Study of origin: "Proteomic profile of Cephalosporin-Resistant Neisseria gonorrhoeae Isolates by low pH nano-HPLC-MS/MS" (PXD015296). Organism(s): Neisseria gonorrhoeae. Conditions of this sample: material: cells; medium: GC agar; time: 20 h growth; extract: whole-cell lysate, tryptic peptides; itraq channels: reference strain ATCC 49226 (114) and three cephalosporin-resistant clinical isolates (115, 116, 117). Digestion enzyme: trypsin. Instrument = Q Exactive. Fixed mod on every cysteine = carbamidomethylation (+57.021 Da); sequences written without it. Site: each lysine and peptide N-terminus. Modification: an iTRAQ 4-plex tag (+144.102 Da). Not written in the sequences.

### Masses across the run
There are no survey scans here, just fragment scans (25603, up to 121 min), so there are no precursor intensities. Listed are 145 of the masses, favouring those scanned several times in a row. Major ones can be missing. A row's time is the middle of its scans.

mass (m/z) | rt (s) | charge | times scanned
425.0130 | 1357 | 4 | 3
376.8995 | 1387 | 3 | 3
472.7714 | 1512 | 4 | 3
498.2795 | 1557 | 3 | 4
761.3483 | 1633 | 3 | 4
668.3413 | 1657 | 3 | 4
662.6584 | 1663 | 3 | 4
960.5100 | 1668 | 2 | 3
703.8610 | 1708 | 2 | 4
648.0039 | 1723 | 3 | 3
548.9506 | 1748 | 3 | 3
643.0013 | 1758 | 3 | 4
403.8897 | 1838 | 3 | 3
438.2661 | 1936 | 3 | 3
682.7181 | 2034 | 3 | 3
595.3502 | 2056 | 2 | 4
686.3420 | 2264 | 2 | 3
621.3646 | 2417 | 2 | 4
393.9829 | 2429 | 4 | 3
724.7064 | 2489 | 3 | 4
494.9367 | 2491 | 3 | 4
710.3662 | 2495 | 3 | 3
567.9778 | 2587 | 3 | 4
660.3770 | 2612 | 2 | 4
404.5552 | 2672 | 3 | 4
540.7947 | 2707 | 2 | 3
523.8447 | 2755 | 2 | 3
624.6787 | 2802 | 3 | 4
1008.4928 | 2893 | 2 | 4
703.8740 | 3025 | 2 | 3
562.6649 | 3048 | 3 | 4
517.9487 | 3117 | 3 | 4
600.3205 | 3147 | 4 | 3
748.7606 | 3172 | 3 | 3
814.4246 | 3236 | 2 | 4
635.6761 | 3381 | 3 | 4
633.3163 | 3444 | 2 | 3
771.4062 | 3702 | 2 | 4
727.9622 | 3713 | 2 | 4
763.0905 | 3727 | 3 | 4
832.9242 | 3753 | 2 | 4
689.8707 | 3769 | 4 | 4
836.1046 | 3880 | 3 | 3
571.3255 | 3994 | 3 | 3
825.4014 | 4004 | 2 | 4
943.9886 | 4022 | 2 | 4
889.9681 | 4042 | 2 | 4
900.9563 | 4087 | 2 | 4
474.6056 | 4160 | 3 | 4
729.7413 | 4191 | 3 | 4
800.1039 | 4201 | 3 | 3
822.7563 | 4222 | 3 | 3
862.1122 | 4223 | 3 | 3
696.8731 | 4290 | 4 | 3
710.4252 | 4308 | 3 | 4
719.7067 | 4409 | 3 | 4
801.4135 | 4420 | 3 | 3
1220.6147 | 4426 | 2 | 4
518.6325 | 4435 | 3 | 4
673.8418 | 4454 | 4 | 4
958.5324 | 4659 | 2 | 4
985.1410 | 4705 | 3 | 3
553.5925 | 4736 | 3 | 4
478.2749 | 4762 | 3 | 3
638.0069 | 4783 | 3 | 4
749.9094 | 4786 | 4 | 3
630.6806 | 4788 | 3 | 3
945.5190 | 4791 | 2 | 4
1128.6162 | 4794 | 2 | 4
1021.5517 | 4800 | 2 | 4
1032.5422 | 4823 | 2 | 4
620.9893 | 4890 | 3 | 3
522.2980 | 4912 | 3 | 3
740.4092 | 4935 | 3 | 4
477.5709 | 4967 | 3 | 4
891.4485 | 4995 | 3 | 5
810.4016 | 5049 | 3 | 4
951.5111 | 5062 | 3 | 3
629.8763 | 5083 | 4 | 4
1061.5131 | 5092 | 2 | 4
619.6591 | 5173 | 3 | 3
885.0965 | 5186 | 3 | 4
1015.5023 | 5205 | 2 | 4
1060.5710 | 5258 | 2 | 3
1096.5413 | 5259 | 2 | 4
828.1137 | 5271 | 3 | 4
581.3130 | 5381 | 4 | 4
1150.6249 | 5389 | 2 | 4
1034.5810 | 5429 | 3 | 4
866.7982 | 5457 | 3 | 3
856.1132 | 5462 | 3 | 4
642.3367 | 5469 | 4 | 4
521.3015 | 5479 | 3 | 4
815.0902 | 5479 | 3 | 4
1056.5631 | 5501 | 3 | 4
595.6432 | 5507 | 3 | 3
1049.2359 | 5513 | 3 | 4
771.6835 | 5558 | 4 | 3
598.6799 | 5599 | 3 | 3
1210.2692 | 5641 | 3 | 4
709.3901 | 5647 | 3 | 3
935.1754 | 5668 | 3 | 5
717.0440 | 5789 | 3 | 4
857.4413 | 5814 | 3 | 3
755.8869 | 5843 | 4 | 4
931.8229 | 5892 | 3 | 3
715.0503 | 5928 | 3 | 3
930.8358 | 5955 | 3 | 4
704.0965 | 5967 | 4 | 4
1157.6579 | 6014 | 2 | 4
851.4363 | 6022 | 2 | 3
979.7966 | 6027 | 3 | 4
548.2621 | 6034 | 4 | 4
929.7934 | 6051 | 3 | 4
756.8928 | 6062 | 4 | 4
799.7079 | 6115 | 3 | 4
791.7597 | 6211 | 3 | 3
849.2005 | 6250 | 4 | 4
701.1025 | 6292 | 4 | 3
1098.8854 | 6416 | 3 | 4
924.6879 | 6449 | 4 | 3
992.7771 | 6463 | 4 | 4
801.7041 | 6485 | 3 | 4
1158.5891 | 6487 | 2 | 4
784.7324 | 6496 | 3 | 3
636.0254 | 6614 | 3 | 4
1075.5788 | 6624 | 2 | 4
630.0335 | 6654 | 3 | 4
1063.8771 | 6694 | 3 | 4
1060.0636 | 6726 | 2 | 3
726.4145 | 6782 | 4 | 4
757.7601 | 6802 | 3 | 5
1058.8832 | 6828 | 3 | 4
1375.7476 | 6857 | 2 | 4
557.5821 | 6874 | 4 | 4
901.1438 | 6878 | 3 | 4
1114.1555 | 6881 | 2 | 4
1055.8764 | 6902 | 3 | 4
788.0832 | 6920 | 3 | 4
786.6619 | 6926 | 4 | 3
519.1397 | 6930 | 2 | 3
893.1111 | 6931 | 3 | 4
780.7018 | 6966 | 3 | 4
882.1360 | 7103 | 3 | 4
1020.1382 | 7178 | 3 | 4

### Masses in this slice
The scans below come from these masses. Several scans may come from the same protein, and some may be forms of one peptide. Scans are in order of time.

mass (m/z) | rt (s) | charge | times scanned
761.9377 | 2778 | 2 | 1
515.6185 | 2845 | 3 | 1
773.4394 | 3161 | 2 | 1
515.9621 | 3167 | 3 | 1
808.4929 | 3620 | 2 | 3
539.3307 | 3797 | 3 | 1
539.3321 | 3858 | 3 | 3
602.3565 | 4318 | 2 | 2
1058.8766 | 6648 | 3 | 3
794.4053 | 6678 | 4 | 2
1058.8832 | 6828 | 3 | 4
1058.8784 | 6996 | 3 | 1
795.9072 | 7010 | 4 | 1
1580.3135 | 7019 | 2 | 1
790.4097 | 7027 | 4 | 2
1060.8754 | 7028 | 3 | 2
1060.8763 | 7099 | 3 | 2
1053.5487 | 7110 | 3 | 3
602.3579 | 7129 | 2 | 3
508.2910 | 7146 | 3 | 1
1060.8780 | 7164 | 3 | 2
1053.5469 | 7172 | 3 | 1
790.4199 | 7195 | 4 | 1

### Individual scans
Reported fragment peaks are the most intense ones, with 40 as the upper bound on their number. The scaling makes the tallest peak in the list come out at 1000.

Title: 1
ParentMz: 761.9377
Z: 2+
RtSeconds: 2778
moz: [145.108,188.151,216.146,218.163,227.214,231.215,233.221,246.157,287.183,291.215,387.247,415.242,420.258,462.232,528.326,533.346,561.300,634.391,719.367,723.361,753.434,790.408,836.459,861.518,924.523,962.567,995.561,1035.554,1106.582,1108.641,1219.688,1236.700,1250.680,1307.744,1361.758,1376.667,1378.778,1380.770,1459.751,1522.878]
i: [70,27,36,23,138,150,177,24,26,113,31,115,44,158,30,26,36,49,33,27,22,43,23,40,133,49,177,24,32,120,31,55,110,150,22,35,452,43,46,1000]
Best hit: TTDVTGAVTLEK (90%)
Source protein: Elongation factor Tu (tuf1, Q5F5Q8)
Labelled peaks: y(1) at 291.215, y(2) at 420.258, y(3) at 533.346, y(4) at 634.391, y(7) at 861.518, y(8) at 962.567, b(1) at 246.157, b(3) at 462.232, b(4) at 561.300, b(6) at 719.367, b(7) at 790.408, a(1) at 218.163, cleaved tag at 145.108

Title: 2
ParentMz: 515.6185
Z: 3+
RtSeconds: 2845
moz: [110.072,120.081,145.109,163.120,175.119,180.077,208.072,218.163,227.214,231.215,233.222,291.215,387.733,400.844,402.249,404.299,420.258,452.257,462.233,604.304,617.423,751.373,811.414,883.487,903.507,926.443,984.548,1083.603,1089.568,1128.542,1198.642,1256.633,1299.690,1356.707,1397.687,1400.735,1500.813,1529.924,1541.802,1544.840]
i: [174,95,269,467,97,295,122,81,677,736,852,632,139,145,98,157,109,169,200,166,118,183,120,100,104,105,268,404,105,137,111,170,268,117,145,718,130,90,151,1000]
Relative to scan 1, this peptide measures about 21.97 Da heavier. Recurring here: that scan's b(3) and y(1). Shifted by that mass: scan 1's y(8) to 984.548.
Best hit: TTDVTGAVTLEK plus a sodium ion in place of a proton (+21.982 Da), site not determined (85%)
Source protein: Elongation factor Tu (tuf1, Q5F5Q8)
Labelled peaks: y(1) at 291.215, y(8) at 984.548, y(10) at 1198.642, y(11) at 1299.690, b(3) at 462.233, a(1) at 218.163, precursor at 1544.840, cleaved tag at 145.109

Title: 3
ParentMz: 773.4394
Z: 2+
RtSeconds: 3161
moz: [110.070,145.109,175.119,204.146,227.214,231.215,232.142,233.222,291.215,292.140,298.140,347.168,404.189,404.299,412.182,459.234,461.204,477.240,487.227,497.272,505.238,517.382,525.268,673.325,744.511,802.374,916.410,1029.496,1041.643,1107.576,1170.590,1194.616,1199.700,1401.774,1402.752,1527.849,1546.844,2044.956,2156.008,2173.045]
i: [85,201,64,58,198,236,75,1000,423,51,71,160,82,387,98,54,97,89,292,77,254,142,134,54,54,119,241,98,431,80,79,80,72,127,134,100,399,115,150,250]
Best hit: SDGTPAENLIIK (99%)
Source protein: site-specific DNA-methyltransferase (adenine-specific) (WHOF_00681C, A0AB74EES7)
Labelled peaks: y(1) at 291.215, y(2) at 404.299, y(3) at 517.382, y(5) at 744.511, y(8) at 1041.643, y(10) at 1199.700, b(1) at 232.142, b(2) at 347.168, b(3) at 404.189, b(4) at 505.238, b(6) at 673.325, b(7) at 802.374, b(8) at 916.410, b(9) at 1029.496, b(4)-H2O at 487.227, a(1) at 204.146, a(4) at 477.240, internal-PAE at 298.140, internal-PAEN at 412.182, internal-PAENL at 525.268, cleaved tag at 145.109

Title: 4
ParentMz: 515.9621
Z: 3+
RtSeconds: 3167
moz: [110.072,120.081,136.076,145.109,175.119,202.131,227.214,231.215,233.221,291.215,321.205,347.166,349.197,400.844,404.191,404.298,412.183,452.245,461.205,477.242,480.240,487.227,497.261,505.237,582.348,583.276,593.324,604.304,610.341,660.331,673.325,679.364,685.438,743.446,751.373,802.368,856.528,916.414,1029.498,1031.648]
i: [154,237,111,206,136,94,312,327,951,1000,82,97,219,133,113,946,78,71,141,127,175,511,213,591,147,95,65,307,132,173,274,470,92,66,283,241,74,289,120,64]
The same neutral mass as scan 3, in a different charge state and at about the same time. The peaks in common include that scan's b(3), b(4), b(6), b(7), b(8), b(9), y(1) and y(2).
Best hit: SDGTPAENLIIK (99%)
Source protein: site-specific DNA-methyltransferase (adenine-specific) (WHOF_00681C, A0AB74EES7)
Labelled peaks: y(1) at 291.215, y(2) at 404.298, b(2) at 347.166, b(3) at 404.191, b(4) at 505.237, b(6) at 673.325, b(7) at 802.368, b(8) at 916.414, b(9) at 1029.498, y(6)-NH3 at 856.528, b(4)-H2O at 487.227, a(4) at 477.242, internal-PAEN at 412.183, cleaved tag at 145.109

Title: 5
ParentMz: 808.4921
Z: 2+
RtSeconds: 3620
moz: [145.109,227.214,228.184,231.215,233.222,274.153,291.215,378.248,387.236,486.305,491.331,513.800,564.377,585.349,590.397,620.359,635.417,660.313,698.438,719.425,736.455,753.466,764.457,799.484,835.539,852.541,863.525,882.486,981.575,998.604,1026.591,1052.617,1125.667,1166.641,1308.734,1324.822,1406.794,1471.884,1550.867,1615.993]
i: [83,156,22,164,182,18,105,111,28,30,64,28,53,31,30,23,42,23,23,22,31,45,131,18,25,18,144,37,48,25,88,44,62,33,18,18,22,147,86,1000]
Best hit: FKAEVYVLSK (99%)
Source protein: Elongation factor Tu (tuf1, Q5F5Q8) (or a close relative)
Labelled peaks: y(1) at 291.215, y(2) at 378.248, y(3) at 491.331, y(4) at 590.397, y(5) at 753.466, y(6) at 852.541, y(7) at 981.575, y(8) at 1052.617, y(9) at 1324.822, b(2) at 564.377, b(3) at 635.417, b(4) at 764.457, b(5) at 863.525, b(6) at 1026.591, b(6)^2+ at 513.800, b(7) at 1125.667, b(9)-NH3 at 1308.734, precursor-H2O^2+ at 799.484, precursor at 1615.993, cleaved tag at 145.109

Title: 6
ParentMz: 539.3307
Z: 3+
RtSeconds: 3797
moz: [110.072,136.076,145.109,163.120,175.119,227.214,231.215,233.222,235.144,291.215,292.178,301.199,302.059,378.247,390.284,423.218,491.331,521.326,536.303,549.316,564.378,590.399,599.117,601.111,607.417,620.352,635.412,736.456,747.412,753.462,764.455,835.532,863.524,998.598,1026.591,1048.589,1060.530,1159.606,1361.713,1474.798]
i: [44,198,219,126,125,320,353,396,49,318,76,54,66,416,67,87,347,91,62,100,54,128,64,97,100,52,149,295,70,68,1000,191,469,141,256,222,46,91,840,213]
Same neutral mass as scan 5, in a different charge state, but 3 min later. The peaks in common include that scan's b(4), b(5), b(6), y(1), y(2), y(3), y(4) and y(5).
Best hit: FKAEVYVLSK (99%)
Source protein: Elongation factor Tu (tuf1, Q5F5Q8) (or a close relative)
Labelled peaks: y(1) at 291.215, y(2) at 378.247, y(3) at 491.331, y(4) at 590.399, y(5) at 753.462, b(1) at 292.178, b(2) at 564.378, b(3) at 635.412, b(4) at 764.455, b(5) at 863.524, b(6) at 1026.591, a(3) at 607.417, a(4) at 736.456, a(5) at 835.532, a(6) at 998.598, Imm-Y at 136.076, cleaved tag at 145.109

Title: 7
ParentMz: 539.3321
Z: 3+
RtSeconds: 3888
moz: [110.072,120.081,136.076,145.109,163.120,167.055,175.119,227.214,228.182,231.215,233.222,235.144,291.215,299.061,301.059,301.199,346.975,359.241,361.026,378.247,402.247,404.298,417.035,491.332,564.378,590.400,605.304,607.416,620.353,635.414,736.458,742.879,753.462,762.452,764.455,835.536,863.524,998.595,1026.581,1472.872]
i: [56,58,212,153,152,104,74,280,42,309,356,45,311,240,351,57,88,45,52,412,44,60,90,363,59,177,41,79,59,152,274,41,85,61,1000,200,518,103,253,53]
The same precursor as scan 6, but 2 min later. Shared peaks include scan 6's b(4), b(5), b(6), y(1), y(2), y(3), y(4) and y(5).
Best hit: FKAEVYVLSK (99%)
Source protein: Elongation factor Tu (tuf1, Q5F5Q8) (or a close relative)
Labelled peaks: y(1) at 291.215, y(2) at 378.247, y(3) at 491.332, y(4) at 590.400, y(5) at 753.462, b(2) at 564.378, b(3) at 635.414, b(4) at 764.455, b(5) at 863.524, b(6) at 1026.581, a(3) at 607.416, a(4) at 736.458, a(6) at 998.595, Imm-F at 120.081, Imm-Y at 136.076, cleaved tag at 145.109

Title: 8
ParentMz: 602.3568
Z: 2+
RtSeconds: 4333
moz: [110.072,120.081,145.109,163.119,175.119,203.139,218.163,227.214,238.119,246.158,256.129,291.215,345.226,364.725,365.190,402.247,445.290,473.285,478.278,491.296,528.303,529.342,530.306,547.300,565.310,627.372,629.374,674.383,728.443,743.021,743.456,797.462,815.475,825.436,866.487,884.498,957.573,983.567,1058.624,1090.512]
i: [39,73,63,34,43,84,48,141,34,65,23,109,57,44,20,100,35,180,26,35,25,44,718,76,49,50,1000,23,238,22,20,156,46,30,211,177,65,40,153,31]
Best hit: TVGAGVVSSVIA (99%)
Source protein: Elongation factor Tu (tuf1, Q5F5Q8) (or a close relative)
Labelled peaks: y(2) at 203.139, b(1) at 246.158, b(2) at 345.226, b(3) at 402.247, b(4) at 473.285, b(5) at 530.306, b(6) at 629.374, b(7) at 728.443, b(8) at 815.475, b(8)-H2O at 797.462, b(9)-H2O at 884.498, b(10)-H2O at 983.567, a(1) at 218.163, a(4) at 445.290, cleaved tag at 145.109

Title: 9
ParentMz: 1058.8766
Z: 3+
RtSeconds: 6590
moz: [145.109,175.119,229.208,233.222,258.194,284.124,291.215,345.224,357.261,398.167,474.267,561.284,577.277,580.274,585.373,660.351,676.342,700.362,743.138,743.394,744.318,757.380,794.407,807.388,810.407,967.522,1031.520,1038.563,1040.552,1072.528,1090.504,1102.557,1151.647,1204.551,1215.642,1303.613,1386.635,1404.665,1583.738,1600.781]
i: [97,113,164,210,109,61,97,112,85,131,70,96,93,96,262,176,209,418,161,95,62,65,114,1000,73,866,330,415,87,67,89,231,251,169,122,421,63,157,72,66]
Best hit: GVEM(+15.99)VMPGENVTITVELIAPIAM(+15.99)EEGLR (45%) / GVEMVM(+15.99)PGENVTITVELIAPIAM(+15.99)EEGLR (40%)
The peaks do not settle the modification site.
Source protein: Elongation factor Tu (tuf1, Q5F5Q8) (or a close relative)
Labelled peaks for the leading candidate: y(1) at 175.119, y(3) at 345.224, y(4) at 474.267, y(9) at 1031.520, y(10) at 1102.557, y(11) at 1215.642, b(4) at 577.277, b(5) at 676.342, b(6) at 807.388, b(9) at 1090.504, b(10) at 1204.551, b(11) at 1303.613, b(12) at 1404.665, y(7)-CH4SO at 757.380, y(9)-CH4SO at 967.522, y(10)-CH4SO at 1038.563, y(11)-CH4SO at 1151.647, b(14)-H2O at 1600.781, internal-PGE at 284.124, internal-PGEN at 398.167, cleaved tag at 145.109

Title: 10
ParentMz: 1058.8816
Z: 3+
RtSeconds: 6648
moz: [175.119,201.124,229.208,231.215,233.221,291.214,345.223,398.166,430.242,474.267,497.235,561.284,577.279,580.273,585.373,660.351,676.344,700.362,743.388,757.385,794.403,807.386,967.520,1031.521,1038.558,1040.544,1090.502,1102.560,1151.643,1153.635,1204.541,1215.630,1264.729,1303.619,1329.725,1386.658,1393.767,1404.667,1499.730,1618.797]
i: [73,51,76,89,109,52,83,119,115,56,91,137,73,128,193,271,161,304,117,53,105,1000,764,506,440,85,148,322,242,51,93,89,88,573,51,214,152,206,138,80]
Best hit: GVEMVM(+15.99)PGENVTITVELIAPIAM(+15.99)EEGLR (75%) / GVEM(+15.99)VMPGENVTITVELIAPIAM(+15.99)EEGLR (25%)
The peaks do not settle the modification site.
Source protein: Elongation factor Tu (tuf1, Q5F5Q8) (or a close relative)
Labelled peaks for the leading candidate: y(1) at 175.119, y(3) at 345.223, y(4) at 474.267, y(9) at 1031.521, y(10) at 1102.560, y(11) at 1215.630, b(3) at 430.242, b(4) at 561.284, b(5) at 660.351, b(6) at 807.386, b(9) at 1090.502, b(10) at 1204.541, b(11) at 1303.619, b(12) at 1404.667, b(14) at 1618.797, y(7)-CH4SO at 757.385, y(9)-CH4SO at 967.520, y(10)-CH4SO at 1038.558, y(11)-CH4SO at 1151.643, y(12)-CH4SO at 1264.729, y(13)-CH4SO at 1393.767, b(6)-CH4SO at 743.388, b(12)-H2O at 1386.658, b(13)-H2O at 1499.730, internal-VT at 201.124, internal-PGEN at 398.166, internal-PGENV at 497.235

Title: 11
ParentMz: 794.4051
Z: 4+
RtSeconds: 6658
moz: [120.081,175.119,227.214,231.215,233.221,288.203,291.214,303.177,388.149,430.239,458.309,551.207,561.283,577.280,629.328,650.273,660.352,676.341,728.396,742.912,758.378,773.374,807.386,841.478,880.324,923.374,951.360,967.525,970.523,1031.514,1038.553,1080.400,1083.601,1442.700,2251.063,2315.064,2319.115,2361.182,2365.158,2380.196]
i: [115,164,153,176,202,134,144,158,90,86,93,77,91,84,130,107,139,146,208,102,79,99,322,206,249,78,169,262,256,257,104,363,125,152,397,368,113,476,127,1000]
Best hit: GVEMVM(+15.99)PGENVTITVELIAPIAM(+15.99)EEGLR (60%) / GVEM(+15.99)VMPGENVTITVELIAPIAM(+15.99)EEGLR (25%)
The peaks do not settle the modification site.
Source protein: Elongation factor Tu (tuf1, Q5F5Q8) (or a close relative)
Labelled peaks for the leading candidate: y(1) at 175.119, y(2) at 288.203, y(9) at 1031.514, b(3) at 430.239, b(4) at 561.283, b(5) at 660.352, b(6) at 807.386, y(9)-CH4SO at 967.525, y(10)-CH4SO at 1038.553

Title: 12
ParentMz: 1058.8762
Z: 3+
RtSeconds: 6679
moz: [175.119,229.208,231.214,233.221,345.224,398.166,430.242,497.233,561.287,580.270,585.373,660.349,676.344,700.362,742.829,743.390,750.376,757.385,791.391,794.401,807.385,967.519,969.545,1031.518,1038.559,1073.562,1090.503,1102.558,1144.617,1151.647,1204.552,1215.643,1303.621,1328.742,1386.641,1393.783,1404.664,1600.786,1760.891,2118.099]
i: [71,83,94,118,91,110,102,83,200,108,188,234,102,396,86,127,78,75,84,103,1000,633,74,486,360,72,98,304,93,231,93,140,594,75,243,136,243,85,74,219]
Best hit: GVEMVM(+15.99)PGENVTITVELIAPIAM(+15.99)EEGLR (98%)
Source protein: Elongation factor Tu (tuf1, Q5F5Q8) (or a close relative)
Labelled peaks: y(1) at 175.119, y(3) at 345.224, y(9) at 1031.518, y(10) at 1102.558, y(11) at 1215.643, y(12) at 1328.742, b(3) at 430.242, b(4) at 561.287, b(5) at 660.349, b(6) at 807.385, b(9) at 1090.503, b(10) at 1204.552, b(11) at 1303.621, b(12) at 1404.664, y(7)-CH4SO at 757.385, y(9)-CH4SO at 967.519, y(10)-CH4SO at 1038.559, y(11)-CH4SO at 1151.647, b(6)-CH4SO at 743.390, b(12)-H2O at 1386.641, b(14)-H2O at 1600.786, internal-PGEN at 398.166, internal-PGENV at 497.233

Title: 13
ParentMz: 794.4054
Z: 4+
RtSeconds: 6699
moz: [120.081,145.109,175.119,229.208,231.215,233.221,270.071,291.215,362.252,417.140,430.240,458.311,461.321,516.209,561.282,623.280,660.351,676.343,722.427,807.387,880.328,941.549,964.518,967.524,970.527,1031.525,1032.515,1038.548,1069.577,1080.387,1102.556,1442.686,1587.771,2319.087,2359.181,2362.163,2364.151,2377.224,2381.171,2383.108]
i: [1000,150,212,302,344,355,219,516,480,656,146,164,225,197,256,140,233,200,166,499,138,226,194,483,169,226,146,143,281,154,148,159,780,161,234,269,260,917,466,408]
Same neutral mass as scan 12, at another charge and at about the same time. Shared peaks include that scan's b(3), b(4), b(5), b(6), y(1), y(9) and y(10).
Best hit: GVEMVM(+15.99)PGENVTITVELIAPIAM(+15.99)EEGLR (90%)
Source protein: Elongation factor Tu (tuf1, Q5F5Q8) (or a close relative)
Labelled peaks: y(1) at 175.119, y(9) at 1031.525, y(10) at 1102.556, b(3) at 430.240, b(4) at 561.282, b(5) at 660.351, b(6) at 807.387, y(9)-CH4SO at 967.524, cleaved tag at 145.109

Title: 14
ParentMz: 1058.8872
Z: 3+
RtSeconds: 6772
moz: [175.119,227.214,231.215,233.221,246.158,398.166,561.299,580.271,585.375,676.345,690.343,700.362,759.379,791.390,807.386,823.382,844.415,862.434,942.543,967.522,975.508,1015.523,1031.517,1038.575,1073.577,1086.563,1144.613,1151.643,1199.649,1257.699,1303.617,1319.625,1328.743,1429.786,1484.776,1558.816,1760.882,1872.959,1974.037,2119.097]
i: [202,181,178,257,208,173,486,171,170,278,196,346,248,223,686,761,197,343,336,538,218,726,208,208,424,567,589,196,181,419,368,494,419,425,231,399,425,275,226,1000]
Best hit: GVEM(+15.99)VM(+15.99)PGENVTITVELIAPIAMEEGLR (85%)
Source protein: Elongation factor Tu (tuf1, Q5F5Q8) (or a close relative)
Labelled peaks: y(1) at 175.119, y(9) at 1015.523, y(10) at 1086.563, y(11) at 1199.649, b(5) at 676.345, b(6) at 823.382, b(6)-CH4SO at 759.379, internal-PGEN at 398.166

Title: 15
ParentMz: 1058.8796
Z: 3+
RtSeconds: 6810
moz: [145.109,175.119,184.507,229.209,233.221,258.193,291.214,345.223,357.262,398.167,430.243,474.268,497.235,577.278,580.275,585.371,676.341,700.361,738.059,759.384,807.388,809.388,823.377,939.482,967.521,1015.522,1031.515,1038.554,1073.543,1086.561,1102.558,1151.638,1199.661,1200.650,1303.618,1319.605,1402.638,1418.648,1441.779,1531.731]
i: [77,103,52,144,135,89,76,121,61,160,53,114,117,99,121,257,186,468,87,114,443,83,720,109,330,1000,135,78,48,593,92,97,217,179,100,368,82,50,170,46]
The same precursor as scan 12, but 2 min later. A modification may sit on another residue here, which would move the fragments between the two sites. Shared peaks include that scan's b(3), y(1) and y(3).
Best hit: GVEM(+15.99)VM(+15.99)PGENVTITVELIAPIAMEEGLR (90%)
Source protein: Elongation factor Tu (tuf1, Q5F5Q8) (or a close relative)
Labelled peaks: y(1) at 175.119, y(3) at 345.223, y(4) at 474.268, y(9) at 1015.522, y(10) at 1086.561, y(11) at 1199.661, y(13) at 1441.779, b(3) at 430.243, b(4) at 577.278, b(5) at 676.341, b(6) at 823.377, b(11) at 1319.605, b(6)-CH4SO at 759.384, b(12)-H2O at 1402.638, internal-PGEN at 398.167, internal-PGENV at 497.235, cleaved tag at 145.109

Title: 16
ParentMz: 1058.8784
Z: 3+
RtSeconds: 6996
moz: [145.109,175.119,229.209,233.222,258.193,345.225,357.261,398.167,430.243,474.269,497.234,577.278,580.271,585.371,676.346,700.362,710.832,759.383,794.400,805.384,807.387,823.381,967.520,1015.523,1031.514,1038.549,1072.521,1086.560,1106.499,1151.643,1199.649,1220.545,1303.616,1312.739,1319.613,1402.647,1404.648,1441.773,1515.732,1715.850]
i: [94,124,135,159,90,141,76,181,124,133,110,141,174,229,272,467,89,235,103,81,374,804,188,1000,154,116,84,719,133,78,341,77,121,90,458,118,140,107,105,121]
Same precursor as scan 15, but 3 min later. Shared peaks include that scan's b(11), y(1), y(3), y(4), y(9), y(10), y(11) and y(13).
Best hit: GVEM(+15.99)VM(+15.99)PGENVTITVELIAPIAMEEGLR (98%)
Source protein: Elongation factor Tu (tuf1, Q5F5Q8) (or a close relative)
Labelled peaks: y(1) at 175.119, y(3) at 345.225, y(4) at 474.269, y(7) at 805.384, y(9) at 1015.523, y(10) at 1086.560, y(11) at 1199.649, y(12) at 1312.739, y(13) at 1441.773, b(3) at 430.243, b(4) at 577.278, b(5) at 676.346, b(6) at 823.381, b(9) at 1106.499, b(10) at 1220.545, b(11) at 1319.613, b(6)-CH4SO at 759.383, b(12)-H2O at 1402.647, b(13)-H2O at 1515.732, b(15)-H2O at 1715.850, internal-PGEN at 398.167, internal-PGENV at 497.234, cleaved tag at 145.109

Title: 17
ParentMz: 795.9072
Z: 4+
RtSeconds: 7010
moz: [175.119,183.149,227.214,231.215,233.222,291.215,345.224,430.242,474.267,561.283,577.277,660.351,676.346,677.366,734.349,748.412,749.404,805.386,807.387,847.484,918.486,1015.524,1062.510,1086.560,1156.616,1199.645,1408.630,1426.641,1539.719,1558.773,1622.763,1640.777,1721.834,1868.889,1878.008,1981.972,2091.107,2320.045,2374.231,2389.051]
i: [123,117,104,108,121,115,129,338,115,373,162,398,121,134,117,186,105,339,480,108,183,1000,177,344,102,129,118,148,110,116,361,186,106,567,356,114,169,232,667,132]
Best hit: no peptide assigned

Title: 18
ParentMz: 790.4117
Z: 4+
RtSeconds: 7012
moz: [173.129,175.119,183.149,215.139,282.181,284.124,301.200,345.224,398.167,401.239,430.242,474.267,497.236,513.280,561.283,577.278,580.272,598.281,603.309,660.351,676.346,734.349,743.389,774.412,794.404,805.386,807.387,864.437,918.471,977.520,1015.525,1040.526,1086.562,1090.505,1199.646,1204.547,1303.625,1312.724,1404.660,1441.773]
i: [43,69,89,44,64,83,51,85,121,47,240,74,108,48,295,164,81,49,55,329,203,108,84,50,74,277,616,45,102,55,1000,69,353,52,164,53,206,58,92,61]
Relative to scan 13, the neutral mass is about 15.97 Da lighter. The peaks in common include scan 13's b(3), b(6) and y(1). Shifted by that mass: that scan's y(10) to 1086.562.
Best hit: GVEM(+15.99)VMPGENVTITVELIAPIAMEEGLR (60%) / GVEMVM(+15.99)PGENVTITVELIAPIAMEEGLR (40%)
The peaks do not settle the modification site.
Source protein: Elongation factor Tu (tuf1, Q5F5Q8) (or a close relative)
Labelled peaks for the leading candidate: y(1) at 175.119, y(3) at 345.224, y(4) at 474.267, y(5) at 603.309, y(6) at 734.349, y(7) at 805.386, y(8) at 918.471, y(9) at 1015.525, y(10) at 1086.562, y(11) at 1199.646, y(12) at 1312.724, y(13) at 1441.773, b(2) at 301.200, b(3) at 430.242, b(4) at 577.278, b(5) at 676.346, b(6) at 807.387, b(9) at 1090.505, b(10) at 1204.547, b(11) at 1303.625, b(12) at 1404.660, b(4)-CH4SO at 513.280, b(6)-CH4SO at 743.389, precursor-CH4SO^4+ at 774.412, internal-TI at 215.139, internal-IAP at 282.181, internal-PGE at 284.124, internal-PGEN at 398.167, internal-PGENV at 497.236, internal-PGENVT at 598.281

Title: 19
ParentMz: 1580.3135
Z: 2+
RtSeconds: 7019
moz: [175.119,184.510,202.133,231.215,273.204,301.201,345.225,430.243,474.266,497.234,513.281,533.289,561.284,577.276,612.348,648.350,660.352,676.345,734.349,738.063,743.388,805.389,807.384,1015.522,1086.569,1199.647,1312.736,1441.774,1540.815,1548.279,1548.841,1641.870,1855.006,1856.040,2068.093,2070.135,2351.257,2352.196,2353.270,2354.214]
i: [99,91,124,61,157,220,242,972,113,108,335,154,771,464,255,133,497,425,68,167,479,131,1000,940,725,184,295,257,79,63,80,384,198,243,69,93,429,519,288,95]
Best hit: GVEMVM(+15.99)PGENVTITVELIAPIAMEEGLR at M+1 (50%) / GVEMVM(+15.99)PGEN(+0.98)VTITVELIAPIAMEEGLR (25%) / GVEM(+15.99)VMPGENVTITVELIAPIAMEEGLR at M+1 (25%)
Source protein: Elongation factor Tu (tuf1, Q5F5Q8) (or a close relative)
Labelled peaks for the leading candidate: y(1) at 175.119, y(3) at 345.225, y(4) at 474.266, y(6) at 734.349, y(7) at 805.389, y(9) at 1015.522, y(10) at 1086.569, y(11) at 1199.647, y(12) at 1312.736, y(13) at 1441.774, y(14) at 1540.815, y(15) at 1641.870, y(17) at 1856.040, b(1) at 202.133, b(2) at 301.201, b(3) at 430.243, b(4) at 561.284, b(5) at 660.352, b(6) at 807.384, b(21) at 2354.214, b(6)-CH4SO at 743.388, a(2) at 273.204, a(4) at 533.289, internal-PGENV at 497.234

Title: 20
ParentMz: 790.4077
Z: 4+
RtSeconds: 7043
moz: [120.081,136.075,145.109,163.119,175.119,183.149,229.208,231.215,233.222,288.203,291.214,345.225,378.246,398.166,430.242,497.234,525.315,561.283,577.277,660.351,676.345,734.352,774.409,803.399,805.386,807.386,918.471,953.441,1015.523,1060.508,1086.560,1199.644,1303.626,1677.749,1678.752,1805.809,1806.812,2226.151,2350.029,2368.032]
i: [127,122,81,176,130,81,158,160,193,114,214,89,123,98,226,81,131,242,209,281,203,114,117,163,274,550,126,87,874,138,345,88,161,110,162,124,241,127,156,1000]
Relative to scan 13, the neutral mass is about 15.99 Da lighter. Shared peaks include that scan's b(3), b(6) and y(1). Moved by the same mass: scan 13's y(9) to 1015.523, y(10) to 1086.560.
Best hit: GVEM(+15.99)VMPGENVTITVELIAPIAMEEGLR (55%) / GVEMVM(+15.99)PGENVTITVELIAPIAMEEGLR (35%)
The peaks do not settle the modification site.
Source protein: Elongation factor Tu (tuf1, Q5F5Q8) (or a close relative)
Labelled peaks for the leading candidate: y(1) at 175.119, y(2) at 288.203, y(3) at 345.225, y(6) at 734.352, y(7) at 805.386, y(8) at 918.471, y(9) at 1015.523, y(10) at 1086.560, y(11) at 1199.644, b(3) at 430.242, b(4) at 577.277, b(5) at 676.345, b(6) at 807.386, b(11) at 1303.626, precursor-CH4SO^4+ at 774.409, internal-PGEN at 398.166, internal-PGENV at 497.234, cleaved tag at 145.109

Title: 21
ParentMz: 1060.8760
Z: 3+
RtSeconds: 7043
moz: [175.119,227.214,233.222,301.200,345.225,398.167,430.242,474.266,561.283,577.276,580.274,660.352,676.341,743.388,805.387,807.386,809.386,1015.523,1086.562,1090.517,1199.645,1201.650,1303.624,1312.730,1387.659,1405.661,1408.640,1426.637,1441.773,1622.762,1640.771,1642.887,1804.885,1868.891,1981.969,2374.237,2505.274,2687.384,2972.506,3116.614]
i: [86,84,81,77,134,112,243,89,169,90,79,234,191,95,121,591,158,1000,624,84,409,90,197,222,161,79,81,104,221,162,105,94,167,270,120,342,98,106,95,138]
Best hit: unknown

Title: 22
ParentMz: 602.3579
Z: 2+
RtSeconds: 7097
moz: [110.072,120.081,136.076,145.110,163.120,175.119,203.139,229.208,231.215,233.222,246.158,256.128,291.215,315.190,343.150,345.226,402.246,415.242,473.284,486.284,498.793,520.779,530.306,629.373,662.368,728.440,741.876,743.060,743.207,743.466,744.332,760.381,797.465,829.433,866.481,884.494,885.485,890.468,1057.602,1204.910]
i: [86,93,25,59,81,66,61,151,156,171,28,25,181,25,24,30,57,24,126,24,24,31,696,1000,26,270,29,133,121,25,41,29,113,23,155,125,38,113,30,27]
Same precursor as scan 8, but 46 min later. Shared peaks include that scan's b(1), b(2), b(3), b(4), b(5), b(6), b(7) and y(2).
Best hit: TVGAGVVSSVIA (99%)
Source protein: Elongation factor Tu (tuf1, Q5F5Q8) (or a close relative)
Labelled peaks: y(2) at 203.139, b(1) at 246.158, b(2) at 345.226, b(3) at 402.246, b(4) at 473.284, b(5) at 530.306, b(6) at 629.373, b(7) at 728.440, b(8)-H2O at 797.465, b(9)-H2O at 884.494, cleaved tag at 145.110

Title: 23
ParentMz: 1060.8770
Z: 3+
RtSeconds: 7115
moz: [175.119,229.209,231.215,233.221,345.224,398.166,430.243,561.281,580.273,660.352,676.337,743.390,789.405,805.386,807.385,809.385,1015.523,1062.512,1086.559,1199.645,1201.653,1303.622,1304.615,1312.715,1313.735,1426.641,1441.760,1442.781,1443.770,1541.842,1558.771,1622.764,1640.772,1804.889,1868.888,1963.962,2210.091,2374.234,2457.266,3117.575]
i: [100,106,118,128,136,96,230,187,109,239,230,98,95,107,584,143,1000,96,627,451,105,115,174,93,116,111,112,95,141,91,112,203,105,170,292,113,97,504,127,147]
Against scan 14, the neutral mass is about 5.97 Da heavier. Recurring here: scan 14's y(1), y(9), y(10) and y(11).
Best hit: GVEMVM(+15.99)PGENVTITVELIAPIAMEEGLR and a sodium ion in place of a proton (+21.982 Da), position not fixed by the fragments (90%)
Source protein: Elongation factor Tu (tuf1, Q5F5Q8) (or a close relative)
Labelled peaks: y(1) at 175.119, y(3) at 345.224, y(7) at 805.386, y(9) at 1015.523, y(10) at 1086.559, y(11) at 1199.645, y(13) at 1441.760, y(22) at 2374.234, b(3) at 430.243, b(4) at 561.281, b(5) at 660.352, b(6) at 807.385, b(12) at 1426.641, b(14) at 1640.772, b(16) at 1868.888, y(23)-CH4SO at 2457.266, b(6)-CH4SO at 743.390, b(14)-H2O at 1622.764, b(16)-CH4SO at 1804.889, b(17)-H2O at 1963.962

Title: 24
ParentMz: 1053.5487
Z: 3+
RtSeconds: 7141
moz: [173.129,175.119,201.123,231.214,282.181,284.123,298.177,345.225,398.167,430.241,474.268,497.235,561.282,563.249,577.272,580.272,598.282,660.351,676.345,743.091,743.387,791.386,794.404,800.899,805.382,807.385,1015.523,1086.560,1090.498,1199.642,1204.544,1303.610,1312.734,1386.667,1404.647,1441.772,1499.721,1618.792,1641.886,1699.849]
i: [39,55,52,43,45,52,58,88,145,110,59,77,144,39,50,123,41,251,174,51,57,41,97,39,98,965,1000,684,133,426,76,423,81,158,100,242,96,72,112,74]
Against scan 13, the neutral mass is about 15.97 Da lighter. Recurring here: scan 13's b(3), b(4), b(5), b(6) and y(1).
Best hit: GVEMVM(+15.99)PGENVTITVELIAPIAMEEGLR (85%) / GVEM(+15.99)VMPGENVTITVELIAPIAMEEGLR (10%)
The peaks do not settle the modification site.
Source protein: Elongation factor Tu (tuf1, Q5F5Q8) (or a close relative)
Labelled peaks for the leading candidate: y(1) at 175.119, y(3) at 345.225, y(4) at 474.268, y(7) at 805.382, y(9) at 1015.523, y(10) at 1086.560, y(11) at 1199.642, y(12) at 1312.734, y(13) at 1441.772, y(15) at 1641.886, b(3) at 430.241, b(4) at 561.282, b(5) at 660.351, b(6) at 807.385, b(9) at 1090.498, b(10) at 1204.544, b(11) at 1303.610, b(12) at 1404.647, b(14) at 1618.792, b(6)-CH4SO at 743.387, b(13)-H2O at 1499.721, b(15)-H2O at 1699.849, internal-VT-CO at 173.129, internal-VT at 201.123, internal-IAP at 282.181, internal-PGE at 284.123, internal-PGEN at 398.167, internal-PGENV at 497.235, internal-PGENVT at 598.282

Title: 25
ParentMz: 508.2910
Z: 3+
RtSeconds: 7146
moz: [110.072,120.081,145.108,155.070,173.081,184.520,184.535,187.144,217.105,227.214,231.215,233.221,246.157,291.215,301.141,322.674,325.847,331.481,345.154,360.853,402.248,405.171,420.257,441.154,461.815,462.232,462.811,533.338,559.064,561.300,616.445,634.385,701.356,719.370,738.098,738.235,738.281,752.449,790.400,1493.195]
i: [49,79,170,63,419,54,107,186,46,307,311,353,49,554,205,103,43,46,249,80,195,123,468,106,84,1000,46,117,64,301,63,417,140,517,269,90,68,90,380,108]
Same neutral mass as scan 1, at another charge, but 73 min later. Shared peaks include scan 1's b(3), b(4), b(6), b(7), y(1), y(2), y(3) and y(4).
Best hit: TTDVTGAVTLEK (99%)
Source protein: Elongation factor Tu (tuf1, Q5F5Q8)
Labelled peaks: y(1) at 291.215, y(2) at 420.257, y(3) at 533.338, y(4) at 634.385, b(1) at 246.157, b(3) at 462.232, b(4) at 561.300, b(6) at 719.370, b(7) at 790.400, y(2)-H2O at 402.248, b(6)-H2O at 701.356, cleaved tag at 145.108

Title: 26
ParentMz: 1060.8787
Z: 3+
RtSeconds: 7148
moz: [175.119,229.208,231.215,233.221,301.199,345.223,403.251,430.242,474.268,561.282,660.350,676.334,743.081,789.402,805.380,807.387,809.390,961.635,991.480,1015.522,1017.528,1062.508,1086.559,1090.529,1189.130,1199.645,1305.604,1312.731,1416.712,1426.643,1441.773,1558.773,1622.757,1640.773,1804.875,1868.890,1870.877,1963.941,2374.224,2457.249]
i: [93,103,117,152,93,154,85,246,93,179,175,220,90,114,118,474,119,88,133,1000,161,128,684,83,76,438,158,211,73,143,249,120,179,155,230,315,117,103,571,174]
Same precursor as scan 23. The peaks in common include scan 23's y(1), y(3), y(7), y(9), y(10), y(11), y(13) and y(22).
Best hit: GVEMVM(+15.99)PGENVTITVELIAPIAMEEGLR, carrying a sodium ion in place of a proton (+21.982 Da) at an undetermined site (90%)
Source protein: Elongation factor Tu (tuf1, Q5F5Q8) (or a close relative)
Labelled peaks: y(1) at 175.119, y(3) at 345.223, y(4) at 474.268, y(7) at 805.380, y(9) at 1015.522, y(10) at 1086.559, y(11) at 1199.645, y(12) at 1312.731, y(13) at 1441.773, y(22) at 2374.224, b(2) at 301.199, b(3) at 430.242, b(4) at 561.282, b(5) at 660.350, b(6) at 807.387, b(12) at 1426.643, b(14) at 1640.773, b(16) at 1868.890, b(14)-H2O at 1622.757

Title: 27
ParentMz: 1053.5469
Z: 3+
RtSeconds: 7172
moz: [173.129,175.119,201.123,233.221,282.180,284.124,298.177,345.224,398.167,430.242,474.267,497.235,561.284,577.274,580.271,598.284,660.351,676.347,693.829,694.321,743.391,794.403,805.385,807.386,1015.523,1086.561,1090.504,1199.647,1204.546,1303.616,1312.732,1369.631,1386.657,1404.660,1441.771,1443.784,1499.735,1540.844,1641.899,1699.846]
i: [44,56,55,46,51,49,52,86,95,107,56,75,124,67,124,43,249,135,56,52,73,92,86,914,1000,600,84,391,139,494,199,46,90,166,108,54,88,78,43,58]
Same precursor as scan 24. Shared peaks include that scan's y(4), y(7), y(9), y(10), y(11), y(12), y(13) and y(15).
Best hit: GVEMVM(+15.99)PGENVTITVELIAPIAMEEGLR (85%) / GVEM(+15.99)VMPGENVTITVELIAPIAMEEGLR (15%)
The peaks do not settle the modification site.
Source protein: Elongation factor Tu (tuf1, Q5F5Q8) (or a close relative)
Labelled peaks for the leading candidate: y(1) at 175.119, y(3) at 345.224, y(4) at 474.267, y(7) at 805.385, y(9) at 1015.523, y(10) at 1086.561, y(11) at 1199.647, y(12) at 1312.732, y(13) at 1441.771, y(14) at 1540.844, y(15) at 1641.899, b(3) at 430.242, b(4) at 561.284, b(5) at 660.351, b(6) at 807.386, b(9) at 1090.504, b(10) at 1204.546, b(11) at 1303.616, b(12) at 1404.660, b(6)-CH4SO at 743.391, b(12)-H2O at 1386.657, b(13)-H2O at 1499.735, b(15)-H2O at 1699.846, internal-VT-CO at 173.129, internal-VT at 201.123, internal-IAP at 282.180, internal-PGE at 284.124, internal-PGEN at 398.167, internal-PGENV at 497.235, internal-PGENVT at 598.284

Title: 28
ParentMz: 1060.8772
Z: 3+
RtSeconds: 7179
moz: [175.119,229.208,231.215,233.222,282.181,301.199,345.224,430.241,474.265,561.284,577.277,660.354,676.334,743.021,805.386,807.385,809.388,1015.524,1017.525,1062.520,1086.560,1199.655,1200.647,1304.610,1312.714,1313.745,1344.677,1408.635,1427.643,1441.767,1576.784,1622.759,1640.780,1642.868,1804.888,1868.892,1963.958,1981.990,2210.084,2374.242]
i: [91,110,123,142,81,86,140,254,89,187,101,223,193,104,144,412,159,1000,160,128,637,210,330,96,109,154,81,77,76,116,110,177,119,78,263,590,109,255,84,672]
Same precursor as scan 23. The peaks in common include scan 23's y(1), y(3), y(7), y(9), y(10), y(11), y(13) and y(22).
Best hit: GVEMVM(+15.99)PGENVTITVELIAPIAMEEGLR + a sodium ion in place of a proton (+21.982 Da) (site open) (70%) / GVEM(+15.99)VMPGENVTITVELIAPIAMEEGLR plus a sodium ion in place of a proton (+21.982 Da), site not determined (20%)
The peaks do not settle the modification site.
Source protein: Elongation factor Tu (tuf1, Q5F5Q8) (or a close relative)
Labelled peaks for the leading candidate: y(1) at 175.119, y(3) at 345.224, y(4) at 474.265, y(7) at 805.386, y(9) at 1015.524, y(10) at 1086.560, y(11) at 1199.655, y(12) at 1312.714, y(13) at 1441.767, y(22) at 2374.242, b(2) at 301.199, b(3) at 430.241, b(4) at 561.284, b(5) at 660.354, b(6) at 807.385, b(14) at 1640.780, b(16) at 1868.892, b(17) at 1981.990, b(12)-H2O at 1408.635, b(14)-CH4SO at 1576.784, b(14)-H2O at 1622.759, b(16)-CH4SO at 1804.888, b(17)-H2O at 1963.958, internal-IAP at 282.181

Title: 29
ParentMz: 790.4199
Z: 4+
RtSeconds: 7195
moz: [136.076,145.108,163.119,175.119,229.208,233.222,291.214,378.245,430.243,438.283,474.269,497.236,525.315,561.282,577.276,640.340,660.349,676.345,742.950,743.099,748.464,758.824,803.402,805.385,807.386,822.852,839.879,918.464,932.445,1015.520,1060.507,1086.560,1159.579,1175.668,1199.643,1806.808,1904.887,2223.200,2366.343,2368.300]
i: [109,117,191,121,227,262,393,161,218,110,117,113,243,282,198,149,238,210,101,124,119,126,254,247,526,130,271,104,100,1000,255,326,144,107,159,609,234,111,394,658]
The same neutral mass as scan 24, in a different charge state. A modification may sit on another residue here, which would move the fragments between the two sites. The peaks in common include scan 24's b(3), b(6), y(1), y(4), y(7), y(9), y(10) and y(11).
Best hit: GVEM(+15.99)VMPGENVTITVELIAPIAMEEGLR (60%) / GVEMVM(+15.99)PGENVTITVELIAPIAMEEGLR (30%)
The peaks do not settle the modification site.
Source protein: Elongation factor Tu (tuf1, Q5F5Q8) (or a close relative)
Labelled peaks for the leading candidate: y(1) at 175.119, y(4) at 474.269, y(7) at 805.385, y(8) at 918.464, y(9) at 1015.520, y(10) at 1086.560, y(11) at 1199.643, b(3) at 430.243, b(4) at 577.276, b(5) at 676.345, b(6) at 807.386, internal-PGENV at 497.236, cleaved tag at 145.108

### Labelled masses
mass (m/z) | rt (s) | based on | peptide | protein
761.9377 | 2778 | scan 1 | TTDVTGAVTLEK | tuf1
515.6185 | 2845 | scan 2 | TTDVTGAVTLEK and a sodium ion in place of a proton (+21.982 Da), position not fixed by the fragments | tuf1
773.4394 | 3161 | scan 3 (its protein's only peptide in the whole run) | SDGTPAENLIIK | site-specific DNA-methyltransferase (adenine-specific) (A0AB74EES7) (rests on one peptide)
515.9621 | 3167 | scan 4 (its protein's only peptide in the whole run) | SDGTPAENLIIK | site-specific DNA-methyltransferase (adenine-specific) (A0AB74EES7) (rests on one peptide)
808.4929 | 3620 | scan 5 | FKAEVYVLSK | tuf1 (or a close relative)
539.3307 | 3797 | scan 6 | FKAEVYVLSK | tuf1 (or a close relative)
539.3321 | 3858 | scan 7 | FKAEVYVLSK | tuf1 (or a close relative)
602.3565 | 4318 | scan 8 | TVGAGVVSSVIA | tuf1 (or a close relative)
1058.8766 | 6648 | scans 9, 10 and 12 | GVEMVM(+15.99)PGENVTITVELIAPIAM(+15.99)EEGLR | tuf1 (or a close relative)
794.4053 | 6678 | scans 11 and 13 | GVEMVM(+15.99)PGENVTITVELIAPIAM(+15.99)EEGLR | tuf1 (or a close relative)
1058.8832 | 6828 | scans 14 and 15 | GVEM(+15.99)VM(+15.99)PGENVTITVELIAPIAMEEGLR | tuf1 (or a close relative)
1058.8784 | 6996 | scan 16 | GVEM(+15.99)VM(+15.99)PGENVTITVELIAPIAMEEGLR | tuf1 (or a close relative)
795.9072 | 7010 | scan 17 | unknown | -
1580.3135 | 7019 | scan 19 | GVEMVM(+15.99)PGENVTITVELIAPIAMEEGLR at M+1 (modification uncertain) | tuf1 (or a close relative)
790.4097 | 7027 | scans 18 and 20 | GVEM(+15.99)VMPGENVTITVELIAPIAMEEGLR (site uncertain) | tuf1 (or a close relative)
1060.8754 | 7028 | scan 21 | unknown | -
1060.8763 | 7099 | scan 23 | GVEMVM(+15.99)PGENVTITVELIAPIAMEEGLR with a sodium ion in place of a proton (+21.982 Da) (unlocalised) | tuf1 (or a close relative)
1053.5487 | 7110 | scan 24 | GVEMVM(+15.99)PGENVTITVELIAPIAMEEGLR (site uncertain) | tuf1 (or a close relative)
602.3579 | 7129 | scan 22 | TVGAGVVSSVIA | tuf1 (or a close relative)
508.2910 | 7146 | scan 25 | TTDVTGAVTLEK | tuf1
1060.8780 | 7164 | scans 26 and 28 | GVEMVM(+15.99)PGENVTITVELIAPIAMEEGLR and a sodium ion in place of a proton (+21.982 Da), position not fixed by the fragments | tuf1 (or a close relative)
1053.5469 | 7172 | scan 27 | GVEMVM(+15.99)PGENVTITVELIAPIAMEEGLR (site uncertain) | tuf1 (or a close relative)
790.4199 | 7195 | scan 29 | GVEM(+15.99)VMPGENVTITVELIAPIAMEEGLR (site uncertain) | tuf1 (or a close relative)

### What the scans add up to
- Scans 1, 2, 5, 6, 7, 8, 9, 10, 11, 12, 13, 14, 15, 16, 18, 19, 20, 22, 23, 24, 25, 26, 27, 28 and 29: 4 peptides of Elongation factor Tu (tuf1, Q5F5Q8). These scans cover residues 305-314, 335-374 and 383-394 of its 394 residues. 3 of the peptides could also come from a close relative.